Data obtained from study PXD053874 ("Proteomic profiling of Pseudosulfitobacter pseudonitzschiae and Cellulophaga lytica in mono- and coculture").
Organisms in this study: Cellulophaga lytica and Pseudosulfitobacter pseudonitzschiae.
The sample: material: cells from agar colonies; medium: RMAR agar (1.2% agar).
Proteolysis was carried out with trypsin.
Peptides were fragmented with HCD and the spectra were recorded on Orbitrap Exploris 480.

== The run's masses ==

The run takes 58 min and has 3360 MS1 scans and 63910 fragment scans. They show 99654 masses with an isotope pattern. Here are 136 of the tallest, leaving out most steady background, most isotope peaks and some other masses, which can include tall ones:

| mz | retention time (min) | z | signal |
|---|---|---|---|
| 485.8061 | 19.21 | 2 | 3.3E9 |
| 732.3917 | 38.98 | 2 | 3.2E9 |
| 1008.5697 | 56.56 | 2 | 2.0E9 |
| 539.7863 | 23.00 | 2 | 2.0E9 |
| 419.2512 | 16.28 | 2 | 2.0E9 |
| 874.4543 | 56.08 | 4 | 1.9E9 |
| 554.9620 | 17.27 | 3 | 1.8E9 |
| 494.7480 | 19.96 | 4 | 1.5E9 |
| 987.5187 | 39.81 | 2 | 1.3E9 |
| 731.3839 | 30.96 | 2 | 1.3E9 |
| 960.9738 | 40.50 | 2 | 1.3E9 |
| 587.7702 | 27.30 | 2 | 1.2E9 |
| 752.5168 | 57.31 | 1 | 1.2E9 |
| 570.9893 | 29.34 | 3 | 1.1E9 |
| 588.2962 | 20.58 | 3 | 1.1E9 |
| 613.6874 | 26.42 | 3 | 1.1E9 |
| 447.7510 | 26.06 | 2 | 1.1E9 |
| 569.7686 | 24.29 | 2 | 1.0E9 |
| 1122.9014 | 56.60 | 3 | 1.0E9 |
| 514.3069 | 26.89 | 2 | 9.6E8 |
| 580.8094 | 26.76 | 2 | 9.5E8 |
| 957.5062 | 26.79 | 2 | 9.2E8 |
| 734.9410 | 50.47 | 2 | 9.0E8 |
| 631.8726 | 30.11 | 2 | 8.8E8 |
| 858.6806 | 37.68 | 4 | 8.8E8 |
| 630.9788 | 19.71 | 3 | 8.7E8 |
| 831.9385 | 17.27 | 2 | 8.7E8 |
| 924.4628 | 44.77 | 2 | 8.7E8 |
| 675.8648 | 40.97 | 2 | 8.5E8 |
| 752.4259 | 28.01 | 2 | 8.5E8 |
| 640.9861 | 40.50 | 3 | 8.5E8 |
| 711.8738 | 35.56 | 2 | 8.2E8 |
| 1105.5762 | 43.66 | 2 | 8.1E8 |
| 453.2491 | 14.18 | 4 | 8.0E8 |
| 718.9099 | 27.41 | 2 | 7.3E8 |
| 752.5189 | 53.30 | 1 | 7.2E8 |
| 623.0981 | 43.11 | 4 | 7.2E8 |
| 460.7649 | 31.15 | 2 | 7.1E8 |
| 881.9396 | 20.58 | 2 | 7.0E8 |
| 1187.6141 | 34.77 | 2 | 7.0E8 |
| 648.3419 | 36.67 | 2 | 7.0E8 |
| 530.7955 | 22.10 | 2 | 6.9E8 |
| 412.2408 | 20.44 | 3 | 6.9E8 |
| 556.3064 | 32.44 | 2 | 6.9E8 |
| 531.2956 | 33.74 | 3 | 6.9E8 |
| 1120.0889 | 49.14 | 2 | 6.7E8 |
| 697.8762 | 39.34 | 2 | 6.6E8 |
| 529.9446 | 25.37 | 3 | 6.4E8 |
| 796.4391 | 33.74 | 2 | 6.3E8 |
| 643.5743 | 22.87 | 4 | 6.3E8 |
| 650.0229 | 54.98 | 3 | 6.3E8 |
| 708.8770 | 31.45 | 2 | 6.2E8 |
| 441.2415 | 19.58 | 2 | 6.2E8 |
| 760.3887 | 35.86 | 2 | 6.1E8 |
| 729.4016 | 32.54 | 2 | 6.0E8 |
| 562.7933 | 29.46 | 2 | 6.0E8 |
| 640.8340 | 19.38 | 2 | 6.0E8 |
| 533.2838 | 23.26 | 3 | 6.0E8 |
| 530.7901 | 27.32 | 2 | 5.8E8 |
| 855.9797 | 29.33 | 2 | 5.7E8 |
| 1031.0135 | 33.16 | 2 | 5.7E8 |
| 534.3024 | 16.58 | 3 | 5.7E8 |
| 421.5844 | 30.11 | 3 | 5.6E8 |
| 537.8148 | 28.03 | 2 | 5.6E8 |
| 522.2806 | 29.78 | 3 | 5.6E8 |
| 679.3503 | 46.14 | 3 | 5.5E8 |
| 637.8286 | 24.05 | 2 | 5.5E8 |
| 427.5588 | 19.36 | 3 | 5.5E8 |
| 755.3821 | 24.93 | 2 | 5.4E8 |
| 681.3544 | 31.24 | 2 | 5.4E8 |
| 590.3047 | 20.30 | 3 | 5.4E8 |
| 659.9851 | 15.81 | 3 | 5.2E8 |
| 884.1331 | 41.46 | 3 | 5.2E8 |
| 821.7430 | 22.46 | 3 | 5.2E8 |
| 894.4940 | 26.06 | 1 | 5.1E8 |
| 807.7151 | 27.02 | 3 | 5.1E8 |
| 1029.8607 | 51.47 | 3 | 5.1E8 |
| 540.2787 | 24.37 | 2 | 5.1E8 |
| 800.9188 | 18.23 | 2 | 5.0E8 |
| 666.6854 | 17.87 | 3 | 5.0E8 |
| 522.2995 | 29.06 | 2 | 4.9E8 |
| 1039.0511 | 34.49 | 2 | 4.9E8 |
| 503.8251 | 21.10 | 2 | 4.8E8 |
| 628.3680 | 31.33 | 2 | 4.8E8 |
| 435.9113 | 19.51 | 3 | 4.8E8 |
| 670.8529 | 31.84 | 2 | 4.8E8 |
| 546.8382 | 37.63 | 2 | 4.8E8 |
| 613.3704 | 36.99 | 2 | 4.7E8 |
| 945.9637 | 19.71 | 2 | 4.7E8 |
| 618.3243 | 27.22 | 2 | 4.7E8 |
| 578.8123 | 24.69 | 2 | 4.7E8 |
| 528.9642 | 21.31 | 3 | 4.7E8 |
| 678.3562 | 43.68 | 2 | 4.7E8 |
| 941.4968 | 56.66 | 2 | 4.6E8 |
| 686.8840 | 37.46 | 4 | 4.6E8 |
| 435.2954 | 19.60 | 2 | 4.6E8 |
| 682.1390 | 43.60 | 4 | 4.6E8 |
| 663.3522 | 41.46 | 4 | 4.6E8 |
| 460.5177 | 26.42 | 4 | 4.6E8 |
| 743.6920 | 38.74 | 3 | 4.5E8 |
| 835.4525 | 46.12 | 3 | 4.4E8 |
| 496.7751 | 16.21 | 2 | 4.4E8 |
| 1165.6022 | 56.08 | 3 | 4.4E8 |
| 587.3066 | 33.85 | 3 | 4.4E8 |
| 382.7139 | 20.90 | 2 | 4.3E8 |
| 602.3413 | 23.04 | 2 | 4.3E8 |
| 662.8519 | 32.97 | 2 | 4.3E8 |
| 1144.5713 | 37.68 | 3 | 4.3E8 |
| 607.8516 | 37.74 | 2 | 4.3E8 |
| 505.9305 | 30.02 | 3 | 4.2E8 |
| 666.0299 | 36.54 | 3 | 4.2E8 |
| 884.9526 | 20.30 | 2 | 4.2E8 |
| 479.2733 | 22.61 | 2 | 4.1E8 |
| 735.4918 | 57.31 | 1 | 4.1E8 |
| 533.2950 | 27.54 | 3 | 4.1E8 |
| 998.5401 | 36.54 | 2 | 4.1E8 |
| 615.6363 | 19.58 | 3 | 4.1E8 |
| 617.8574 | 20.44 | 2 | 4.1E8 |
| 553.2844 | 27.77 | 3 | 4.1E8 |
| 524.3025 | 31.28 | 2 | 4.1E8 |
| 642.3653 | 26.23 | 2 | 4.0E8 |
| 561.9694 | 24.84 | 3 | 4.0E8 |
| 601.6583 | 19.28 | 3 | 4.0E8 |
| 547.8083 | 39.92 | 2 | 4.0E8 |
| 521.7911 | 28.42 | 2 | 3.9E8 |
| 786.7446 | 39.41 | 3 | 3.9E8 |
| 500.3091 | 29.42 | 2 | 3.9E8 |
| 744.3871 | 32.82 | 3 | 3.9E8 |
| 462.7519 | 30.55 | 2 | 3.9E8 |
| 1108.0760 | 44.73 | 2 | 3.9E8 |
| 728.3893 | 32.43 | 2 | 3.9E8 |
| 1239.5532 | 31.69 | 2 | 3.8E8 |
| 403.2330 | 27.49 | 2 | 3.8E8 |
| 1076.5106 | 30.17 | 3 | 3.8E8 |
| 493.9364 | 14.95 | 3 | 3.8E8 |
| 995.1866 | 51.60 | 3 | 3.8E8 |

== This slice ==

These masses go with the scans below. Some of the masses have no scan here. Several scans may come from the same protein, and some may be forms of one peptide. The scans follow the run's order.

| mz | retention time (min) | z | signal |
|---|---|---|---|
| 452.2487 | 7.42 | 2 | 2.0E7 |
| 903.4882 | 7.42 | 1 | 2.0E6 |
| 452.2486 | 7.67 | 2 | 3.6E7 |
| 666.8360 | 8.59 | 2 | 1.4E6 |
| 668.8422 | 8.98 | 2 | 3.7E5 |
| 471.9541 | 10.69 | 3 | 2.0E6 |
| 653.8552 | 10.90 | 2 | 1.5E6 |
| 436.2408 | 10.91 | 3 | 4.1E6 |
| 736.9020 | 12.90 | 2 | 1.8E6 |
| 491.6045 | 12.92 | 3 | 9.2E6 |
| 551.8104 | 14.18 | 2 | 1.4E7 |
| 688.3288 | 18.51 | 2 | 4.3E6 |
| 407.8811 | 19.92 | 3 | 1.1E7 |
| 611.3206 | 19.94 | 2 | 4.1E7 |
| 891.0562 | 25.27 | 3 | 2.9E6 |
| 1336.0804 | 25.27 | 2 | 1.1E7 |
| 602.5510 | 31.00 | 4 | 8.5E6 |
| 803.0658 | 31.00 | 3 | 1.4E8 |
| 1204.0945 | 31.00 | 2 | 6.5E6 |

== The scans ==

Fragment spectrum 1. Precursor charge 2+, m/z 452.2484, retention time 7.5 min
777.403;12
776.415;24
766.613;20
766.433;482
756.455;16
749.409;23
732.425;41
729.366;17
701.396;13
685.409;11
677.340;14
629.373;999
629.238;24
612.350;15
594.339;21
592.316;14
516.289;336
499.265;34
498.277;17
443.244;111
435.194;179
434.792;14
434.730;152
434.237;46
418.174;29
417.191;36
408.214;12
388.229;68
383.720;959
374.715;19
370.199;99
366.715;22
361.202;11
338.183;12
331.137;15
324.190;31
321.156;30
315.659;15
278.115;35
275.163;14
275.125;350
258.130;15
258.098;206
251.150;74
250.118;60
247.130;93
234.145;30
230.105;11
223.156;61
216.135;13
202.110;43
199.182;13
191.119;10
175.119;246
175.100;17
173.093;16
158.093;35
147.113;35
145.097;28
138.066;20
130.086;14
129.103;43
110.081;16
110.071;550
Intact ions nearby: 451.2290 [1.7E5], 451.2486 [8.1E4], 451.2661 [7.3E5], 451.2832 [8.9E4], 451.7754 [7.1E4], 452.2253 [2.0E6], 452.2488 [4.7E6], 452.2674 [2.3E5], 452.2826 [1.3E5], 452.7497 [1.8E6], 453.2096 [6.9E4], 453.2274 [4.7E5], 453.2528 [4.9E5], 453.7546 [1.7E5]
Annotated peaks: 110.071 = imm H | 158.093 = y1-17 | 175.119 = y1 | 223.156 = int HL-28 | 247.130 = a2 | 251.150 = int HL | 275.125 = b2 | 315.659 = b6^2 | 370.199 = b3-18 | 383.720 = y7^2 | 388.229 = y4 | 443.244 = parent-18^2 | 499.265 = y5-17 | 516.289 = y5 | 612.350 = y6-17 | 629.373 = y6 | 749.409 = y7-17 | 766.433 = y7
Plausible peptides:
* HHLQGGVR (confidence 95%)

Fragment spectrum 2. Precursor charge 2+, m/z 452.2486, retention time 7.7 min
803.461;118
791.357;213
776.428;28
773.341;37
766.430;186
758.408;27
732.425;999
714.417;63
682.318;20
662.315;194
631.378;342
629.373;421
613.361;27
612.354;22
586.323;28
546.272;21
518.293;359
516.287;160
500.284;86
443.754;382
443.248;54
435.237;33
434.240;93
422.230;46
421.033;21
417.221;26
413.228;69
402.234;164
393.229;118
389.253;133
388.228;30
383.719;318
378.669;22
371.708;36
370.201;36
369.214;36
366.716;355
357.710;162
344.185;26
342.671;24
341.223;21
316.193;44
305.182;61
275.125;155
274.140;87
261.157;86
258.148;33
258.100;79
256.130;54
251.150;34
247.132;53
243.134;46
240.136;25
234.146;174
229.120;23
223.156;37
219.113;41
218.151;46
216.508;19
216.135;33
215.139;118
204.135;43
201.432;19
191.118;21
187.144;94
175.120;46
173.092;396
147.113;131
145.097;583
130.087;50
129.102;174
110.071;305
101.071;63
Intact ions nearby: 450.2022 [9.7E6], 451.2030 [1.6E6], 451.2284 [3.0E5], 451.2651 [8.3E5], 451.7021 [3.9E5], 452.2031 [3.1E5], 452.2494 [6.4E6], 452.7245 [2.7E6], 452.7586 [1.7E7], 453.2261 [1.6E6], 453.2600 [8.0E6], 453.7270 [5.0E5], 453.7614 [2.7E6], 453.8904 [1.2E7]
Same precursor as scan 1 and at about the same time. Shared peaks include scan 1's b2, y1, y4, y5, y6, y7 and y7^2.
Annotated peaks: 101.071 = imm Q | 110.071 = imm H | 175.120 = y1 | 247.132 = a2 | 275.125 = b2 | 370.201 = b3-18 | 383.719 = y7^2 | 388.228 = y4 | 443.248 = parent-18^2 | 516.287 = y5 | 629.373 = y6 | 766.430 = y7
Plausible peptides:
* HHLQGGVR (confidence 80%)
* anything else (confidence 20%)
Probably co-isolated: TATIEKGGK [z=2] - 147.113 = y1 | 173.092 = b2 | 204.135 = y2 | 261.157 = y3 | 274.140 = b3 | 389.253 = y4 | 518.293 = y5 | 631.378 = y6 | 732.425 = y7 | 758.408 = b8 | 803.461 = y8

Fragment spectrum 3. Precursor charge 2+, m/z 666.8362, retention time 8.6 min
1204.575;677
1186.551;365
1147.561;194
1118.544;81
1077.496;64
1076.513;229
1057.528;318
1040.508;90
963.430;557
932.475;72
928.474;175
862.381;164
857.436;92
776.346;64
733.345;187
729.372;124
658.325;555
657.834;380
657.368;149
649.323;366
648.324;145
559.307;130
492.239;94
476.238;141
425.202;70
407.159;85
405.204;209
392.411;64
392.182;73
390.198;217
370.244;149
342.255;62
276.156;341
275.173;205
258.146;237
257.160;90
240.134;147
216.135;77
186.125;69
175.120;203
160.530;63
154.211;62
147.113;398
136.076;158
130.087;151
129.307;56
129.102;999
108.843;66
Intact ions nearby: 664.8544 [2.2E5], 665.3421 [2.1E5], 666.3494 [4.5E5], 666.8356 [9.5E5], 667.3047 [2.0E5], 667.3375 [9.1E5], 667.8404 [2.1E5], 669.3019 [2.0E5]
Annotated peaks: 129.102 = y1-18 | 130.087 = y1-17 | 147.113 = y1 | 186.125 = b2 | 240.134 = b3-17 | 257.160 = b3 | 258.146 = y2-18 | 276.156 = y2 | 370.244 = b4 | 405.204 = y3 | 476.238 = y4 | 657.834 = parent-18^2 | 658.325 = parent-17^2 | 729.372 = b7 | 733.345 = y6 | 857.436 = b8 | 862.381 = y7 | 928.474 = b9 | 963.430 = y8 | 1040.508 = b10-17 | 1057.528 = b10 | 1076.513 = y9 | 1147.561 = y10 | 1186.551 = b11 | 1204.575 = y11
Plausible peptides:
* KGALTEEQAEEK (confidence 99%)

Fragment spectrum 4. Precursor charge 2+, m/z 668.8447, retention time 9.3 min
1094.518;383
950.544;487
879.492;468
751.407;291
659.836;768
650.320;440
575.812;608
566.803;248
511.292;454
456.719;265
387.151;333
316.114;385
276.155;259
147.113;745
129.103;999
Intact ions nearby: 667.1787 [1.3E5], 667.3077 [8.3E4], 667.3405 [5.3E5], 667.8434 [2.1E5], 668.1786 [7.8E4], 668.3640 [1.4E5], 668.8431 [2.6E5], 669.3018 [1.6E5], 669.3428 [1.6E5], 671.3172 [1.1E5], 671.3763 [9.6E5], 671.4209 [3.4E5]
Annotated peaks: 129.103 = y1-18 | 147.113 = y1 | 276.155 = y2 | 316.114 = b3 | 387.151 = b4 | 511.292 = y9^2 | 566.803 = y10-18^2 | 575.812 = y10^2 | 659.836 = parent-18^2 | 751.407 = y6 | 879.492 = y7 | 950.544 = y8
Plausible peptides:
* ADEAAKKFEAEK (confidence 99%)

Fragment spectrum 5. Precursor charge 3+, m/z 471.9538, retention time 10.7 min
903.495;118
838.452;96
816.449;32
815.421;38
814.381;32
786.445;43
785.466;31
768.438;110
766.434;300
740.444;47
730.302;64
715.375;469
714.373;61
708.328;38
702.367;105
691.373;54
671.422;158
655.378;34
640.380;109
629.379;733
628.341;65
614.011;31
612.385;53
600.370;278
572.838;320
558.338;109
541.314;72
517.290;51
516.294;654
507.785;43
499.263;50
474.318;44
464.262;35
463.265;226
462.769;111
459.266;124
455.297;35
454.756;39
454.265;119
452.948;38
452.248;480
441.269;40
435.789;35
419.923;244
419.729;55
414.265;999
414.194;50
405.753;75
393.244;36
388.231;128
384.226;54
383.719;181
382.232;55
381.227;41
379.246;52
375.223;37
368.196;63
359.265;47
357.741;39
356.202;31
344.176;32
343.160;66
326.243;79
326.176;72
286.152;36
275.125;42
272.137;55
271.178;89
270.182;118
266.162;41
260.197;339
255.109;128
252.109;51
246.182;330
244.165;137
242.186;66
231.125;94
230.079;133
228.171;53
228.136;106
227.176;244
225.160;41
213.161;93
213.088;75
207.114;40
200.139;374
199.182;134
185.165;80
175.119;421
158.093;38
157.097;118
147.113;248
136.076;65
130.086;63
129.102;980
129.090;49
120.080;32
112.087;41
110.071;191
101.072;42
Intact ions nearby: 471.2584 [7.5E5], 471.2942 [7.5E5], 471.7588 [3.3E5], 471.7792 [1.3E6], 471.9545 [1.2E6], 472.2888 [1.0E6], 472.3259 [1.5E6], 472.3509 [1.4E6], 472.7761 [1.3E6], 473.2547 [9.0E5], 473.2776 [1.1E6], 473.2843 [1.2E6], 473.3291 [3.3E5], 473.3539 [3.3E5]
Compared with scan 1, this peptide measures about 510.36 Da heavier. Recurring here: that scan's y1, y4, y5, y6, y7 and y7^2.
Annotated peaks: 101.072 = imm Q | 110.071 = imm H | 112.087 = imm R-17 | 129.102 = a2 | 157.097 = b2 | 158.093 = y1-17 | 175.119 = y1 | 242.186 = a3 | 270.182 = b3 | 326.243 = int VLL | 379.246 = int LKH | 382.232 = y10^3 | 383.719 = y7^2 | 388.231 = y4 | 393.244 = b7^2 | 419.923 = y11^3 | 441.269 = b8-17^2 | 452.248 = y8^2 | 452.948 = y12^3 | 499.263 = y5-17 | 507.785 = y9-17^2 | 516.294 = y5 | 572.838 = y10^2 | 629.379 = y6 | 766.434 = y7 | 903.495 = y8
Plausible peptides:
* GVLLKHHLQGGVR (confidence 99%)
Probably co-isolated: DRLVGVQR [z=2] - 272.137 = b2 | 459.266 = y4 | 541.314 = b5 | 558.338 = y5 | 640.380 = b6 | 671.422 = y6 | 768.438 = b7

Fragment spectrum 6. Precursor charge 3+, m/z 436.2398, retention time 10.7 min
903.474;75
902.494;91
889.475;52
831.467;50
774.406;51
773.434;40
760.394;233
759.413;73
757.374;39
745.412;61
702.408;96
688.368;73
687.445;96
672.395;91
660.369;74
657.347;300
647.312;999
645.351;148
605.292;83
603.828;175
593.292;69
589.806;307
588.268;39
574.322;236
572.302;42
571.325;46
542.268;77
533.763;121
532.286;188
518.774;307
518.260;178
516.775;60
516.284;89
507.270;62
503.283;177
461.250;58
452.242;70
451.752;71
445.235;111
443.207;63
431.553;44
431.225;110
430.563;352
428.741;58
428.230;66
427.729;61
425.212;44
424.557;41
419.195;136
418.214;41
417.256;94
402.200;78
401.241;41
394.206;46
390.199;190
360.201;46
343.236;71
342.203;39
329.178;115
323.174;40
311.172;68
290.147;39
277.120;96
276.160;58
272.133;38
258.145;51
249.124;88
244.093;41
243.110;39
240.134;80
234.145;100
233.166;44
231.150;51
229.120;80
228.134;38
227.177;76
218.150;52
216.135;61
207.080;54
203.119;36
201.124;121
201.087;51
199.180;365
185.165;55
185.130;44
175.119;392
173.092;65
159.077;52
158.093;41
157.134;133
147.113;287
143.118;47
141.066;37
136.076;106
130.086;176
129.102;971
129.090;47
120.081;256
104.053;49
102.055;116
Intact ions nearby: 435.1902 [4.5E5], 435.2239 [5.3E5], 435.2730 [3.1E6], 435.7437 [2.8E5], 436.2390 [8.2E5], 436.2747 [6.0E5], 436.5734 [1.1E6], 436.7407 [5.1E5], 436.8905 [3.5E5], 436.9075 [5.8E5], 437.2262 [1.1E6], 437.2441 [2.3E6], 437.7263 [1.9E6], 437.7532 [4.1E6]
Annotated peaks: 102.055 = imm E | 120.081 = imm F | 129.102 = y1-18 | 130.086 = y1-17 | 147.113 = y1 | 258.145 = y2-18 | 276.160 = y2 | 390.199 = y3 | 394.206 = b7-17^2 | 430.563 = parent-17^3 | 451.752 = y8^2 | 503.283 = y4 | 507.270 = b9-18^2 | 516.284 = b9^2 | 574.322 = y5 | 588.268 = b5-17 | 589.806 = y10^2 | 605.292 = b5 | 702.408 = y6 | 831.467 = y7 | 902.494 = y8
Plausible peptides:
* KFEAEKAINEK (confidence 99%)

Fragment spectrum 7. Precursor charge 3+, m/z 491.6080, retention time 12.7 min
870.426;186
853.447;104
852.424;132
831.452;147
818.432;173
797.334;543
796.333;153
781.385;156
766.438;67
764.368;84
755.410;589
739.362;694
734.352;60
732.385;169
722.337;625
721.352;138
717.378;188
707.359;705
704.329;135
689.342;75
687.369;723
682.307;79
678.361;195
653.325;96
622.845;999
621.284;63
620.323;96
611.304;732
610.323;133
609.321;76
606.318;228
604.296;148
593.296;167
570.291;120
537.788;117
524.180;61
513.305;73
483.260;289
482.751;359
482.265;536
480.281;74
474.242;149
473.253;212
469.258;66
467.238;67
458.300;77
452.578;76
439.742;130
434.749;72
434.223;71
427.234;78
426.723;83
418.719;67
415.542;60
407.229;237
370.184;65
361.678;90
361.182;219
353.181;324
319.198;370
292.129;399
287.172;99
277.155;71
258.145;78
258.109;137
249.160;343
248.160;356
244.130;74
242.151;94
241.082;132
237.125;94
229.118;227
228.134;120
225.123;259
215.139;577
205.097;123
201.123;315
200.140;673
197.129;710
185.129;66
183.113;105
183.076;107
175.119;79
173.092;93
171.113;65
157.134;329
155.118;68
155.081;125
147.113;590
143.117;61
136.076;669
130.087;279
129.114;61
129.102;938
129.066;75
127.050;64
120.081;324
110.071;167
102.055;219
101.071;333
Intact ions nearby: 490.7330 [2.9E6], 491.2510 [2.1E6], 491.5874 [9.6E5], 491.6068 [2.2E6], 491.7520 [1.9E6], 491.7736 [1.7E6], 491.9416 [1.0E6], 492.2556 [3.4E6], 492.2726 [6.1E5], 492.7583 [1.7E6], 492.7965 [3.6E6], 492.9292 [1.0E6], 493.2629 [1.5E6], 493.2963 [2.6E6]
Annotated peaks: 102.055 = imm E | 129.102 = y1-18 | 130.087 = y1-17 | 147.113 = y1 | 200.140 = y2-18 | 201.123 = a2 | 229.118 = b2 | 258.145 = a3 | 407.229 = y8-18^2 | 480.281 = y9^2 | 537.788 = y10^2 | 604.296 = y6 | 622.845 = y12^2 | 678.361 = y13-18^2 | 687.369 = y13^2 | 732.385 = y7 | 831.452 = y8
Plausible peptides:
* VEGLDKVKADEAAK (confidence 90%)

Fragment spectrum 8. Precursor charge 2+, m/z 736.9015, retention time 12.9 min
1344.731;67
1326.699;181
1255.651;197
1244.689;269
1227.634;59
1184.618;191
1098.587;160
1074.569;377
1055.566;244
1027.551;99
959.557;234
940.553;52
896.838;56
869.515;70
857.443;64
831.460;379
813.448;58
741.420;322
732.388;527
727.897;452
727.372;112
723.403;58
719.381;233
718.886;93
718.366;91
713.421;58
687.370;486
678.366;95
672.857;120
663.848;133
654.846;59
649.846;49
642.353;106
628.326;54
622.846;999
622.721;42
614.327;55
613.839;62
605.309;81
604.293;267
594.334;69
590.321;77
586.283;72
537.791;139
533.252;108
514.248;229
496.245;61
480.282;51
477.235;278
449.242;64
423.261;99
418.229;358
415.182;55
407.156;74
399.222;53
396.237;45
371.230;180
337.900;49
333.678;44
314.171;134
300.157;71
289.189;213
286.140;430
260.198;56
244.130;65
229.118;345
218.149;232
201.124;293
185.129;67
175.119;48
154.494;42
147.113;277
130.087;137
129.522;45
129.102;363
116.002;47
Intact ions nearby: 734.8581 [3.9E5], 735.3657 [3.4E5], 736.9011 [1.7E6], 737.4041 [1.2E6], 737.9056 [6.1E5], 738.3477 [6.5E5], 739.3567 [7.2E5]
Same neutral mass as scan 7, at another charge and at about the same time. Recurring here: scan 7's y1, y6, y7, y8, y9^2, y10^2, y12^2 and y13^2.
Annotated peaks: 129.102 = y1-18 | 130.087 = y1-17 | 147.113 = y1 | 201.124 = a2 | 218.149 = y2 | 229.118 = b2 | 244.130 = int DK | 286.140 = b3 | 289.189 = y3 | 300.157 = int EGL | 371.230 = a4 | 399.222 = b4 | 415.182 = int EGLD | 418.229 = y4 | 480.282 = y9^2 | 496.245 = b5-18 | 514.248 = b5 | 533.252 = y5 | 537.791 = y10^2 | 586.283 = y6-18 | 594.334 = y11^2 | 604.293 = y6 | 613.839 = y12-18^2 | 614.327 = y12-17^2 | 622.846 = y12^2 | 628.326 = b12^2 | 642.353 = b6 | 654.846 = b13-18^2 | 663.848 = b13^2 | 678.366 = y13-18^2 | 687.370 = y13^2 | 713.421 = a7 | 723.403 = b7-18 | 727.897 = parent-18^2 | 732.388 = y7 | 741.420 = b7 | 813.448 = y8-18 | 831.460 = y8 | 869.515 = b8 | 940.553 = b9 | 959.557 = y9 | 1055.566 = b10 | 1074.569 = y10 | 1184.618 = b11 | 1227.634 = y12-17 | 1244.689 = y12 | 1255.651 = b12 | 1326.699 = b13
Plausible peptides:
* VEGLDKVKADEAAK (confidence 99%)

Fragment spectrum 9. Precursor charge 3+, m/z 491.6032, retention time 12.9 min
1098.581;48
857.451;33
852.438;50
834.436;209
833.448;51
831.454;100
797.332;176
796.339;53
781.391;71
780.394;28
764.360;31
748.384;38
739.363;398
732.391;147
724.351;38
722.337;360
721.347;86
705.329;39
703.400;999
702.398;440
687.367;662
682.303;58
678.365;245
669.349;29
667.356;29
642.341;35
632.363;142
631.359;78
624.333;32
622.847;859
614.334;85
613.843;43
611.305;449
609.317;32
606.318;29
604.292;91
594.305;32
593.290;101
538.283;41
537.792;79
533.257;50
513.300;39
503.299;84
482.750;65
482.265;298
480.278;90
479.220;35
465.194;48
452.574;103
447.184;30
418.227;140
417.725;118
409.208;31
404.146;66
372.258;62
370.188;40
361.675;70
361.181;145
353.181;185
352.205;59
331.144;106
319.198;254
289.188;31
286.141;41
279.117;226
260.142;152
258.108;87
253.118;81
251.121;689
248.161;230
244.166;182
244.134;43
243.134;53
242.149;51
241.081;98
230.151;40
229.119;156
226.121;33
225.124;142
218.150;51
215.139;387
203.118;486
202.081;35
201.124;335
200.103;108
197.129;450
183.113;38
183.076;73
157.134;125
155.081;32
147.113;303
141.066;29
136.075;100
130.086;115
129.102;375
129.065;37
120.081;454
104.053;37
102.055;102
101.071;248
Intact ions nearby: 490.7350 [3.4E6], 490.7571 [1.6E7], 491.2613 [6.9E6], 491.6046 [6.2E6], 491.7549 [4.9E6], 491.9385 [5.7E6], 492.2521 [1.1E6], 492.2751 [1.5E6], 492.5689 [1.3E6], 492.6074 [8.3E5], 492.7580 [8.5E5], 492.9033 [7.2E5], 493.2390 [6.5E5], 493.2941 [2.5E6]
Same neutral mass as scan 8, in a different charge state and at about the same time. The peaks in common include scan 8's y5, y6, y7, y8, y9^2, y10^2, y12^2 and y13^2.
Annotated peaks: 102.055 = imm E | 129.102 = y1-18 | 130.086 = y1-17 | 147.113 = y1 | 201.124 = a2 | 218.150 = y2 | 229.119 = b2 | 286.141 = b3 | 289.188 = y3 | 418.227 = y4 | 480.278 = y9^2 | 533.257 = y5 | 537.792 = y10^2 | 604.292 = y6 | 613.843 = y12-18^2 | 614.334 = y12-17^2 | 622.847 = y12^2 | 624.333 = b6-18 | 642.341 = b6 | 678.365 = y13-18^2 | 687.367 = y13^2 | 732.391 = y7 | 831.454 = y8
Plausible peptides:
* VEGLDKVKADEAAK (confidence 99%)
Probably co-isolated: FMAQMKPK [z=2] - 244.166 = y2 | 279.117 = b2 | 372.258 = y3 | 503.299 = y4 | 631.359 = y5 | 702.398 = y6

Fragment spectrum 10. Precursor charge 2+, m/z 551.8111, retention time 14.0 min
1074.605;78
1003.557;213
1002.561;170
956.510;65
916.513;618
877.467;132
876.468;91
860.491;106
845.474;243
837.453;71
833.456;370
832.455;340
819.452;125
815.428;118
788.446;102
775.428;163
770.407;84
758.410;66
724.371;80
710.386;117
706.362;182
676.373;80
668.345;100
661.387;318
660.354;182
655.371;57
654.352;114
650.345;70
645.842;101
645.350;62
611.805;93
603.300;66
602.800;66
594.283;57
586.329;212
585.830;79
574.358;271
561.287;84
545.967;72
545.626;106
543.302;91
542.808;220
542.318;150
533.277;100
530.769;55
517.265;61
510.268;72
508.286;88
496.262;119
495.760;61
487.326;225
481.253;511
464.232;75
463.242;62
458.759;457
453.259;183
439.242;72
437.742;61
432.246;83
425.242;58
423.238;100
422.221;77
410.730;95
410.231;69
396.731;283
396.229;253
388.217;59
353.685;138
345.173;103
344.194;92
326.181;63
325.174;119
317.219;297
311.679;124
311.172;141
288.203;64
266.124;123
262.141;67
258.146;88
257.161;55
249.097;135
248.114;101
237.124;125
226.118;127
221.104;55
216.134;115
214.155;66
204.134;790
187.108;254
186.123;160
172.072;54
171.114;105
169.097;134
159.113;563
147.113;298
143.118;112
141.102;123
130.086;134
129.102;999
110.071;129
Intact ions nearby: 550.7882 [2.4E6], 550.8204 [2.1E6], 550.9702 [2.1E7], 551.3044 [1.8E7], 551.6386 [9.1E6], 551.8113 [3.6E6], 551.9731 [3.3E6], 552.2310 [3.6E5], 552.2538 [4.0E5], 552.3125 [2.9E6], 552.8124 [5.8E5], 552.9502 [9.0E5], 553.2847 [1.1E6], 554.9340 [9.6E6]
Annotated peaks: 129.102 = y1-18 | 130.086 = y1-17 | 147.113 = y1 | 159.113 = a2 | 169.097 = b2-18 | 187.108 = b2 | 257.161 = int AGK | 258.146 = b3 | 262.141 = y2 | 423.238 = y8^2 | 432.246 = y4 | 458.759 = y9^2 | 508.286 = y10^2 | 542.808 = parent-18^2 | 543.302 = parent-17^2 | 561.287 = y5 | 654.352 = b7-17 | 660.354 = y6 | 710.386 = b8-18 | 788.446 = y7 | 845.474 = y8 | 916.513 = y9 | 956.510 = b10
Plausible peptides:
* SVAGKVEGLDK (confidence 99%)
Probably co-isolated: SKQHPAGLGNSSGLIGK [z=3] - 204.134 = y2 | 216.134 = b2 | 317.219 = y3 | 344.194 = b3 | 481.253 = b4 | 487.326 = y5 | 574.358 = y6 | 661.387 = y7 | 706.362 = b7 | 775.428 = y8 | 819.452 = b8 | 832.455 = y9 | 876.468 = b9 | 1002.561 = y11

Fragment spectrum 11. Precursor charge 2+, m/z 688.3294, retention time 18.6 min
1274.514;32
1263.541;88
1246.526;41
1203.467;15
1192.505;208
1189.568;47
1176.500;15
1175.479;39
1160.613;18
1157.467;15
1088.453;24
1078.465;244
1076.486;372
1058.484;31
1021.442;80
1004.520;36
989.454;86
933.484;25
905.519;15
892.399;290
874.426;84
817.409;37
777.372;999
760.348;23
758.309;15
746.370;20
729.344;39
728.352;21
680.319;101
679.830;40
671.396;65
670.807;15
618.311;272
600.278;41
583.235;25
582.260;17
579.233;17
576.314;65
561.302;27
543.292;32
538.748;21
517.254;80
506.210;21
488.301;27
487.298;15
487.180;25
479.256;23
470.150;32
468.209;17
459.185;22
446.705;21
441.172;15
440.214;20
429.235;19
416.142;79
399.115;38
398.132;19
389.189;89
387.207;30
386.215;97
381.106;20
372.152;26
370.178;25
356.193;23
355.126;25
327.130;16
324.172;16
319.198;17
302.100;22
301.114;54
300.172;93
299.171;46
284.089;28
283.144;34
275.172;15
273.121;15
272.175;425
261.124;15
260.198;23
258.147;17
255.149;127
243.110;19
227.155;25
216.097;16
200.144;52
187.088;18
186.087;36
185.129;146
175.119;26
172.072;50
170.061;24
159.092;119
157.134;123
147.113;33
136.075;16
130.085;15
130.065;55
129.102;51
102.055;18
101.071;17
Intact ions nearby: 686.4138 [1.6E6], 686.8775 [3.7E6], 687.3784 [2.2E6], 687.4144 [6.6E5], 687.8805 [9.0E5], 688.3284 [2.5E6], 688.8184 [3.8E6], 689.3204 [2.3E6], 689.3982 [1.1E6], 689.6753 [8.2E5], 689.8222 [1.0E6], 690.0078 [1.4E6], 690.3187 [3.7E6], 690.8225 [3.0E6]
Annotated peaks: 101.071 = imm Q | 129.102 = y1-18 | 130.085 = y1-17 | 147.113 = y1 | 159.092 = imm W | 272.175 = a2 | 300.172 = b2 | 319.198 = y3 | 372.152 = int N(deam)GAQ | 387.207 = b3 | 538.748 = y11^2 | 618.311 = y6 | 728.352 = y7-18 | 729.344 = y7-17 | 746.370 = y7 | 817.409 = y8 | 874.426 = y9 | 989.454 = y10 | 1058.484 = y11-18 | 1076.486 = y11 | 1189.568 = y12
Plausible peptides:
* WLSN(deam)GAQPSDTAK (confidence 99%)

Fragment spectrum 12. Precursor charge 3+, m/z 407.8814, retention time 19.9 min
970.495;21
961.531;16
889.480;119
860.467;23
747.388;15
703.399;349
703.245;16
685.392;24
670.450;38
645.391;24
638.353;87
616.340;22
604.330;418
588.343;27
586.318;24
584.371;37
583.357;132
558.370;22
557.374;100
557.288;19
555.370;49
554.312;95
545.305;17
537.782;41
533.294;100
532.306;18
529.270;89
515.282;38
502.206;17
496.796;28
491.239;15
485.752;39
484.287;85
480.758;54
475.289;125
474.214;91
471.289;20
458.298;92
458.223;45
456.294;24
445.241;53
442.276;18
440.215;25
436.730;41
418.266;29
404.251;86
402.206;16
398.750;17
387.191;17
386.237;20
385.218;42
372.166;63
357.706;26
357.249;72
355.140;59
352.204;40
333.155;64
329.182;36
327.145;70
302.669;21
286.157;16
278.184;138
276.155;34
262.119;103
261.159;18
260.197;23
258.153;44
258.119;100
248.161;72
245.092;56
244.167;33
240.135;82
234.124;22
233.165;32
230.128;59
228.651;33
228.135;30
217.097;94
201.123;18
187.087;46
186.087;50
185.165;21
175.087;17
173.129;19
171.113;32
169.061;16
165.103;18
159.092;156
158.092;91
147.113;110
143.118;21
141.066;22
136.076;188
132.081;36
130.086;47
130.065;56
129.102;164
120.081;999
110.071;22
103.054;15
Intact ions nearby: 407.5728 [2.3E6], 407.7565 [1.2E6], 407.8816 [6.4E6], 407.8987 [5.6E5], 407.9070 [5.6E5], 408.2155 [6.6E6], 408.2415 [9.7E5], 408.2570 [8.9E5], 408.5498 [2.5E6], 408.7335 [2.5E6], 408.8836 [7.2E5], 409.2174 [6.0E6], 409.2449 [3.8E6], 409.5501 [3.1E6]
Annotated peaks: 120.081 = imm F | 129.102 = y1-18 | 130.086 = y1-17 | 143.118 = int VA-28 | 147.113 = y1 | 158.092 = int NA-28 | 159.092 = imm W | 171.113 = int VA | 186.087 = int NA | 234.124 = a2 | 245.092 = b2-17 | 262.119 = b2 | 276.155 = y2 | 286.157 = int WV | 302.669 = y5^2 | 329.182 = int AEK | 333.155 = b3 | 352.204 = y6^2 | 372.166 = int NAW | 386.237 = y3-18 | 387.191 = int EKE | 402.206 = parent-17^3 | 404.251 = y3 | 436.730 = y7-17^2 | 445.241 = y7^2 | 458.223 = int AEKE | 480.758 = y8^2 | 502.206 = b4-17 | 515.282 = y4-18 | 529.270 = y9-17^2 | 533.294 = y4 | 537.782 = y9^2 | 586.318 = y5-18 | 604.330 = y5 | 685.392 = y6-18 | 703.399 = y6 | 889.480 = y7
Plausible peptides:
* FNAWVAEKEK (confidence 99%)
Probably co-isolated: LDRVVYGGLTK [z=3] - 248.161 = y2 | 385.218 = b3 | 418.266 = y4 | 475.289 = y5 | 484.287 = b4 | 583.357 = b5 | 638.353 = y6 | 860.467 = b8

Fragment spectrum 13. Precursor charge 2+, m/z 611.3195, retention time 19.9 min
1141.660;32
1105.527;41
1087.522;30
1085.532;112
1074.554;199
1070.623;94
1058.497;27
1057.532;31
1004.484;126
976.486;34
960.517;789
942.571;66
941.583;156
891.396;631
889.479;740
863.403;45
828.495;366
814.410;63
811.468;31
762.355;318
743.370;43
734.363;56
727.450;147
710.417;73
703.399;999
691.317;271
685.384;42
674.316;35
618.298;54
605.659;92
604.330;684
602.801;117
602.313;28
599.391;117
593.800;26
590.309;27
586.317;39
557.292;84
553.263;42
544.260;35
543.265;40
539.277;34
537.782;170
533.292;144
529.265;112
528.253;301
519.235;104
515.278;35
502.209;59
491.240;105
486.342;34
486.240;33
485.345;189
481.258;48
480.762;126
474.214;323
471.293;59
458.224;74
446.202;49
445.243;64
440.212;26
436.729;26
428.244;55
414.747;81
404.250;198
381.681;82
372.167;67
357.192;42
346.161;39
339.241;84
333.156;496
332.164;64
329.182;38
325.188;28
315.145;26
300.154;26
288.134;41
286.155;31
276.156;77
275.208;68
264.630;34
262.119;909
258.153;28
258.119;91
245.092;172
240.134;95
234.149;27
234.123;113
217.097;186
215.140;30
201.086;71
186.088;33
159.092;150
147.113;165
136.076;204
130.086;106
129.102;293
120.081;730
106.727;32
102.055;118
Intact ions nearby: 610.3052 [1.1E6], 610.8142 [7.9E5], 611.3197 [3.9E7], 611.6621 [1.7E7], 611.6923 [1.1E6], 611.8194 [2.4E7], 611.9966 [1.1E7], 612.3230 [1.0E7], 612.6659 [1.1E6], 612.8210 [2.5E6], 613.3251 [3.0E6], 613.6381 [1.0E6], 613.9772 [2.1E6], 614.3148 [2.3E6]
Same neutral mass as scan 12, at another charge and at about the same time. Recurring here: that scan's y3, y4, y5, y6, y7, y7^2, y8^2 and y9^2.
Annotated peaks: 102.055 = imm E | 120.081 = imm F | 129.102 = y1-18 | 130.086 = y1-17 | 147.113 = y1 | 159.092 = imm W | 186.088 = int NA | 201.086 = int AE | 234.123 = a2 | 245.092 = b2-17 | 262.119 = b2 | 276.156 = y2 | 286.155 = int WV | 300.154 = int VAE | 315.145 = b3-18 | 329.182 = int AEK | 333.156 = b3 | 357.192 = int AWV | 372.167 = int NAW | 404.250 = y3 | 436.729 = y7-17^2 | 445.243 = y7^2 | 458.224 = int AEKE | 480.762 = y8^2 | 491.240 = a4 | 502.209 = b4-17 | 515.278 = y4-18 | 519.235 = b4 | 533.292 = y4 | 537.782 = y9^2 | 586.317 = y5-18 | 590.309 = a5 | 602.313 = parent-18^2 | 602.801 = parent-17^2 | 604.330 = y5 | 618.298 = b5 | 685.384 = y6-18 | 703.399 = y6 | 889.479 = y7 | 960.517 = y8 | 1057.532 = y9-17 | 1058.497 = b9-17 | 1074.554 = y9
Plausible peptides:
* FNAWVAEKEK (confidence 99%)
Probably co-isolated: NRQEYAELTQNPLKK [z=3] - 275.208 = y2 | 485.345 = y4 | 528.253 = b4 | 599.391 = y5 | 691.317 = b5 | 727.450 = y6 | 762.355 = b6 | 828.495 = y7 | 891.396 = b7 | 941.583 = y8 | 1004.484 = b8 | 1070.623 = y9 | 1105.527 = b9 | 1141.660 = y10

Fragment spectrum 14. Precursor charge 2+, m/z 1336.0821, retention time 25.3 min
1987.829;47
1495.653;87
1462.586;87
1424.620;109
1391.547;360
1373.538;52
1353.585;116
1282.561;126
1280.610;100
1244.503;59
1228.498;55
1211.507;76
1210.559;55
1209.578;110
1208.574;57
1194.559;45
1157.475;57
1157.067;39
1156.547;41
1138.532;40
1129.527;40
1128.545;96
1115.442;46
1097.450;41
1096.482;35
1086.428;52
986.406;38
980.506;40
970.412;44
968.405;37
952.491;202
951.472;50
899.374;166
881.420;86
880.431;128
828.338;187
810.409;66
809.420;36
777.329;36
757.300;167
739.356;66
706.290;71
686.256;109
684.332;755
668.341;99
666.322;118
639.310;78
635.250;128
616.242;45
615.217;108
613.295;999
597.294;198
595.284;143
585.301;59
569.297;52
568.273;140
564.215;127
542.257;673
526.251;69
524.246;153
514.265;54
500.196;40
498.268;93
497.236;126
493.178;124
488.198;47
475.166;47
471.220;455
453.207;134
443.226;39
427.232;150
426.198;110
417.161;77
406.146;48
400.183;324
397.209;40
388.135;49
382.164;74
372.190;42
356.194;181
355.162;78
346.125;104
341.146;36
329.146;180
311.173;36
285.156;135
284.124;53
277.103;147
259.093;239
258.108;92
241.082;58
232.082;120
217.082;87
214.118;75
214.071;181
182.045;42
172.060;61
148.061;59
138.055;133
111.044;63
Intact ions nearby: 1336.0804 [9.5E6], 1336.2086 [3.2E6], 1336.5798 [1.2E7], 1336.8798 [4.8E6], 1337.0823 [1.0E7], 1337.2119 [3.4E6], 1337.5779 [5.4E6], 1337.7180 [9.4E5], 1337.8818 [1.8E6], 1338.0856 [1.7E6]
Annotated peaks: 148.061 = y1 | 214.118 = int AAA | 217.082 = int SE | 258.108 = b3 | 259.093 = y2-18 | 277.103 = y2 | 284.124 = int PAD | 285.156 = int AAAA | 311.173 = int AAAP | 329.146 = b4 | 346.125 = int SEE | 355.162 = int APAD | 372.190 = a5 | 388.135 = y3-18 | 397.209 = int PVAE | 400.183 = b5 | 406.146 = y3 | 417.161 = int ASEE | 443.226 = a6 | 453.207 = b6-18 | 471.220 = b6 | 475.166 = y4-18 | 493.178 = y4 | 500.196 = int PADSE | 514.265 = a7 | 524.246 = b7-18 | 526.251 = int PVAEE | 542.257 = b7 | 564.215 = y5 | 585.301 = a8 | 595.284 = b8-18 | 613.295 = b8 | 635.250 = y6 | 666.322 = b9-18 | 684.332 = b9 | 706.290 = y7 | 777.329 = y8 | 1209.578 = b14 | 1280.610 = b15 | 1373.538 = y14-18 | 1391.547 = y14 | 1462.586 = y15 | 1987.829 = y20
Plausible peptides:
* AADAAAAAAPVAEEAPADSEDAAAASEEE (confidence 99%)

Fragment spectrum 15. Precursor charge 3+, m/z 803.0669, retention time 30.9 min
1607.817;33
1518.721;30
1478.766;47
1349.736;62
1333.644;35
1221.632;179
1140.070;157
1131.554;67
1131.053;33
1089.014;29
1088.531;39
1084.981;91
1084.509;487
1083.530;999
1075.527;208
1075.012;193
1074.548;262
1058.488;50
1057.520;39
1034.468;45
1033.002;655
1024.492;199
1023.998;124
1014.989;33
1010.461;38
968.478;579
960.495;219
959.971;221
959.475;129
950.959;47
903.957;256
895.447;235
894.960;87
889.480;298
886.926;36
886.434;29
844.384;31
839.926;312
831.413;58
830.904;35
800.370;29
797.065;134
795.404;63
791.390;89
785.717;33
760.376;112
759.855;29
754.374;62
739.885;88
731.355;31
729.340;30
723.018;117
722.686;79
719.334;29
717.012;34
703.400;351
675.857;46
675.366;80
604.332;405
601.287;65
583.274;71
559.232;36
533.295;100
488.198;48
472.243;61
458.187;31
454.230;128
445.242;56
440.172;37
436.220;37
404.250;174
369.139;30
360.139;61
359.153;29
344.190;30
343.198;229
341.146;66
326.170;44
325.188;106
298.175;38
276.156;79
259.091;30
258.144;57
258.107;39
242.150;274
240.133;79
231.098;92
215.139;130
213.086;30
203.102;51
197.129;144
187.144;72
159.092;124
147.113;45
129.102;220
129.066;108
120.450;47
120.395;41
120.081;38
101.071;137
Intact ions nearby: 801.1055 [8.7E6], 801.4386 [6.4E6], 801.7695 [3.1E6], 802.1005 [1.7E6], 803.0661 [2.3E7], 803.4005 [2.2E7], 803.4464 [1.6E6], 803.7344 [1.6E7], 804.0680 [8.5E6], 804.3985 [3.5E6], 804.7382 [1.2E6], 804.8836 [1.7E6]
Against scan 13, this peptide measures about 1185.55 Da heavier. The peaks in common include scan 13's y2, y3, y4, y5, y6, y7, y7^2 and y9. Moved by the same mass: scan 13's b3 to 1518.721 (b14 here).
Annotated peaks: 101.071 = a2 | 120.081 = imm F | 129.066 = b2 | 129.102 = y1-18 | 147.113 = y1 | 159.092 = imm W | 187.144 = int LT-28 | 197.129 = int LT-18 | 203.102 = int TE-28 | 213.086 = int TE-18 | 215.139 = int LT | 231.098 = int TE | 242.150 = b3 | 258.107 = int EQ | 258.144 = y2-18 | 259.091 = int EE | 276.156 = y2 | 325.188 = b4-18 | 343.198 = b4 | 360.139 = int TEE | 404.250 = y3 | 445.242 = y7^2 | 454.230 = b5-18 | 458.187 = int EEQA | 472.243 = b5 | 488.198 = int TEEQ | 533.295 = y4 | 583.274 = b6-18 | 601.287 = b6 | 604.332 = y5 | 675.366 = y11^2 | 703.400 = y6 | 722.686 = y18^3 | 723.018 = y18^3 13C | 729.340 = b7 | 739.885 = y12^2 | 759.855 = b14^2 | 760.376 = y19^3 | 795.404 = y13-18^2 | 797.065 = parent-18^3 | 800.370 = b8 | 831.413 = y14-17^2 | 839.926 = y14^2 | 844.384 = b15-17^2 | 889.480 = y7 | 894.960 = y15-18^2 | 895.447 = y15-17^2 | 903.957 = y15^2 | 959.475 = y16-18^2 | 959.971 = y16-17^2 | 968.478 = y16^2 | 1023.998 = y17-18^2 | 1024.492 = y17-17^2 | 1033.002 = y17^2 | 1057.520 = y9-17 | 1074.548 = y9 | 1075.012 = y18-17^2 | 1083.530 = y18^2 | 1131.053 = b20^2 | 1131.554 = y19-17^2 | 1140.070 = y19^2 | 1221.632 = y10 | 1333.644 = b12 | 1349.736 = y11 | 1478.766 = y12 | 1518.721 = b14 | 1607.817 = y13
Plausible peptides:
* GALTEEQAEEKFNAWVAEKEK (confidence 99%)

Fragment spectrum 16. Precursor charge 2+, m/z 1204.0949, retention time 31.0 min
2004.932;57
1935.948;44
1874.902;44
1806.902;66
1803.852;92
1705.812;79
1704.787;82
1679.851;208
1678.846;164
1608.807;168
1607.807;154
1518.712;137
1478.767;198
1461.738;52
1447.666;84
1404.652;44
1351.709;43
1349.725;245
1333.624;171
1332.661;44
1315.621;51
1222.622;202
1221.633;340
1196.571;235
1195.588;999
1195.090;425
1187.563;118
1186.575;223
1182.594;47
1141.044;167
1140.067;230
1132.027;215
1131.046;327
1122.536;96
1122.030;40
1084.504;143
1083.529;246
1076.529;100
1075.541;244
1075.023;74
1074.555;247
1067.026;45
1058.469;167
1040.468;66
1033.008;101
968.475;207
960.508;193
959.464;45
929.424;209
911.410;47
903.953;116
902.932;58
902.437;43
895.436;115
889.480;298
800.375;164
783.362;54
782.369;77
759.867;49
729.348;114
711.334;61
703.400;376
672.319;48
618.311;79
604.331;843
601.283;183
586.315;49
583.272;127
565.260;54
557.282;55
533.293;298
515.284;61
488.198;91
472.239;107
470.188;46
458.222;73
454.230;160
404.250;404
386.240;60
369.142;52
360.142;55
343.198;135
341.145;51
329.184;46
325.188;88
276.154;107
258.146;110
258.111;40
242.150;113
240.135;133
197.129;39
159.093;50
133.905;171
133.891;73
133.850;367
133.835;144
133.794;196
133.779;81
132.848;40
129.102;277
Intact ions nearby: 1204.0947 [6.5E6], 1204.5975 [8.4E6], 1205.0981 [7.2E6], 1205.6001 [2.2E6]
The same neutral mass as scan 15, at another charge and at about the same time. Shared peaks include scan 15's y11, y12, y13, y15^2, y16^2, y17^2, y18^2 and y19^2.
Annotated peaks: 129.102 = y1-18 | 159.093 = imm W | 242.150 = b3 | 258.146 = y2-18 | 276.154 = y2 | 325.188 = b4-18 | 329.184 = int AEK | 343.198 = b4 | 360.142 = int TEE | 386.240 = y3-18 | 404.250 = y3 | 454.230 = b5-18 | 458.222 = int AEEK | 472.239 = b5 | 488.198 = int TEEQ | 515.284 = y4-18 | 533.293 = y4 | 583.272 = b6-18 | 586.315 = y5-18 | 601.283 = b6 | 604.331 = y5 | 703.400 = y6 | 711.334 = b7-18 | 729.348 = b7 | 759.867 = b14^2 | 782.369 = b8-18 | 783.362 = b8-17 | 800.375 = b8 | 889.480 = y7 | 895.436 = y15-17^2 | 902.437 = b16^2 | 902.932 = b16^2 13C | 903.953 = y15^2 | 911.410 = b9-18 | 929.424 = b9 | 959.464 = y16-18^2 | 960.508 = y8 | 968.475 = y16^2 | 1033.008 = y17^2 | 1040.468 = b10-18 | 1058.469 = b10 | 1074.555 = y9 | 1075.023 = y18-17^2 | 1083.529 = y18^2 | 1122.030 = b20-18^2 | 1122.536 = b20-17^2 | 1131.046 = b20^2 | 1140.067 = y19^2 | 1186.575 = b11 | 1195.090 = parent-18^2 | 1195.588 = parent-17^2 | 1221.633 = y10 | 1315.621 = b12-18 | 1333.624 = b12 | 1349.725 = y11 | 1447.666 = b13 | 1461.738 = y12-17 | 1478.767 = y12 | 1518.712 = b14 | 1607.807 = y13 | 1608.807 = y13 13C | 1678.846 = y14 | 1679.851 = y14 13C | 1704.787 = b15 | 1803.852 = b16 | 1806.902 = y15 | 1874.902 = b17 | 1935.948 = y16
Plausible peptides:
* GALTEEQAEEKFNAWVAEKEK (confidence 99%)

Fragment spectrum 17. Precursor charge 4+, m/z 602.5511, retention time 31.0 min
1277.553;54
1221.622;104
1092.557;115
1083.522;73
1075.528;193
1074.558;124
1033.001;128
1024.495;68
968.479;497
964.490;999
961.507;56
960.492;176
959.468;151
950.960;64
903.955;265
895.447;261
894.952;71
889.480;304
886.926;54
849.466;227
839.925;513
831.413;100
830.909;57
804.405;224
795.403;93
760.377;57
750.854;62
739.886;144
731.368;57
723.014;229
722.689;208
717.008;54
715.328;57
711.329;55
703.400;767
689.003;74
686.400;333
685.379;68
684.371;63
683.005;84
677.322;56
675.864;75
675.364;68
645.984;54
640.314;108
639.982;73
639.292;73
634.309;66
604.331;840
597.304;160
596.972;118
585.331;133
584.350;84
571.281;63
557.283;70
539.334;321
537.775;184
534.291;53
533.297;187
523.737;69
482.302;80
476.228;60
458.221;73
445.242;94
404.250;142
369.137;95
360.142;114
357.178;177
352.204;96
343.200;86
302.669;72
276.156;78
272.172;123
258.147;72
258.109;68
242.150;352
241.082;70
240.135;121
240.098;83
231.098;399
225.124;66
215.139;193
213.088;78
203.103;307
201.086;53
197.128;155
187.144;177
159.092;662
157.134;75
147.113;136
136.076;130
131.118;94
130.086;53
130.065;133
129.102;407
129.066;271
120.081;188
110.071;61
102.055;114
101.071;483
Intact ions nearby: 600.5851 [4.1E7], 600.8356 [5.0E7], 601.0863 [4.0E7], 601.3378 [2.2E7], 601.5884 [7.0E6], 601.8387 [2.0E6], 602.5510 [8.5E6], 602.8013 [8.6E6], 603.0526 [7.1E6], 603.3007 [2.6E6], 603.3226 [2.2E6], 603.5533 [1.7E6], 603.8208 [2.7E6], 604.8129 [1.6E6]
Same neutral mass as scan 16, at another charge and at about the same time. The peaks in common include scan 16's y6, y7, y9, y10, y15^2, y16^2, y17^2 and y18^2.
Annotated peaks: 101.071 = a2 | 102.055 = imm E | 120.081 = imm F | 129.066 = b2 | 129.102 = y1-18 | 130.086 = y1-17 | 147.113 = y1 | 159.092 = imm W | 187.144 = int LT-28 | 197.128 = int LT-18 | 201.086 = int AE | 203.103 = int TE-28 | 213.088 = int TE-18 | 215.139 = int LT | 231.098 = int TE | 240.098 = int EQ-18 | 242.150 = b3 | 258.109 = int EQ | 258.147 = y2-18 | 276.156 = y2 | 302.669 = y5^2 | 343.200 = b4 | 352.204 = y6^2 | 360.142 = int TEE | 404.250 = y3 | 445.242 = y7^2 | 533.297 = y4 | 537.775 = y9^2 | 604.331 = y5 | 645.984 = y16^3 | 675.364 = y11^2 | 675.864 = y11^2 13C | 689.003 = y17^3 | 703.400 = y6 | 711.329 = b7-18 | 715.328 = b13-18^2 | 722.689 = y18^3 | 731.368 = y12-17^2 | 739.886 = y12^2 | 750.854 = b14-18^2 | 760.377 = y19^3 | 795.403 = y13-18^2 | 804.405 = y13^2 | 831.413 = y14-17^2 | 839.925 = y14^2 | 889.480 = y7 | 894.952 = y15-18^2 | 895.447 = y15-17^2 | 903.955 = y15^2 | 959.468 = y16-18^2 | 968.479 = y16^2 | 1024.495 = y17-17^2 | 1033.001 = y17^2 | 1074.558 = y9 | 1083.522 = y18^2 | 1221.622 = y10
Plausible peptides:
* GALTEEQAEEKFNAWVAEKEK (confidence 99%)

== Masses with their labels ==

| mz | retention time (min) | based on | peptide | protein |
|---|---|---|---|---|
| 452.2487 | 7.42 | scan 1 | HHLQGGVR | rpsP |
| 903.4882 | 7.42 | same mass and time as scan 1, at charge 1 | HHLQGGVR | rpsP |
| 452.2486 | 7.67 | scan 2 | HHLQGGVR (uncertain) | rpsP, if the peptide is right |
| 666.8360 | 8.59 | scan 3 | KGALTEEQAEEK | rpsP |
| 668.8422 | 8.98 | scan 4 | ADEAAKKFEAEK | rpsP |
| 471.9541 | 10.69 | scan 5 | GVLLKHHLQGGVR | rpsP |
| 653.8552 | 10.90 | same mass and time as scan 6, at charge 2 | KFEAEKAINEK | rpsP |
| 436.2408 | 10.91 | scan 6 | KFEAEKAINEK | rpsP |
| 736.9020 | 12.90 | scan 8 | VEGLDKVKADEAAK | rpsP |
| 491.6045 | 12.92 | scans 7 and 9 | VEGLDKVKADEAAK | rpsP |
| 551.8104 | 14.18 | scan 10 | SVAGKVEGLDK | rpsP |
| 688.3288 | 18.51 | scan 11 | WLSN(deam)GAQPSDTAK | rpsP |
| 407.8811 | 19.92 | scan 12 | FNAWVAEKEK | rpsP |
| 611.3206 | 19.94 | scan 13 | FNAWVAEKEK | rpsP |
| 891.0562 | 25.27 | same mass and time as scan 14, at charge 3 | AADAAAAAAPVAEEAPADSEDAAAASEEE | rpsP |
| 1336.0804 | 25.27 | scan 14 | AADAAAAAAPVAEEAPADSEDAAAASEEE | rpsP |
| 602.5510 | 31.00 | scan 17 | GALTEEQAEEKFNAWVAEKEK | rpsP |
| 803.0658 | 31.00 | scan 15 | GALTEEQAEEKFNAWVAEKEK | rpsP |
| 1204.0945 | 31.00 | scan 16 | GALTEEQAEEKFNAWVAEKEK | rpsP |

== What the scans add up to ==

- Scans 1, 3, 4, 5, 6, 7, 8, 9, 10, 11, 12, 13, 14, 15, 16 and 17: 11 peptides of Small ribosomal subunit protein bS16 (rpsP, F0RAW8). These scans cover residues 59-71, 78-142 and 144-172 of its 172 residues. Scan 2 may belong here too.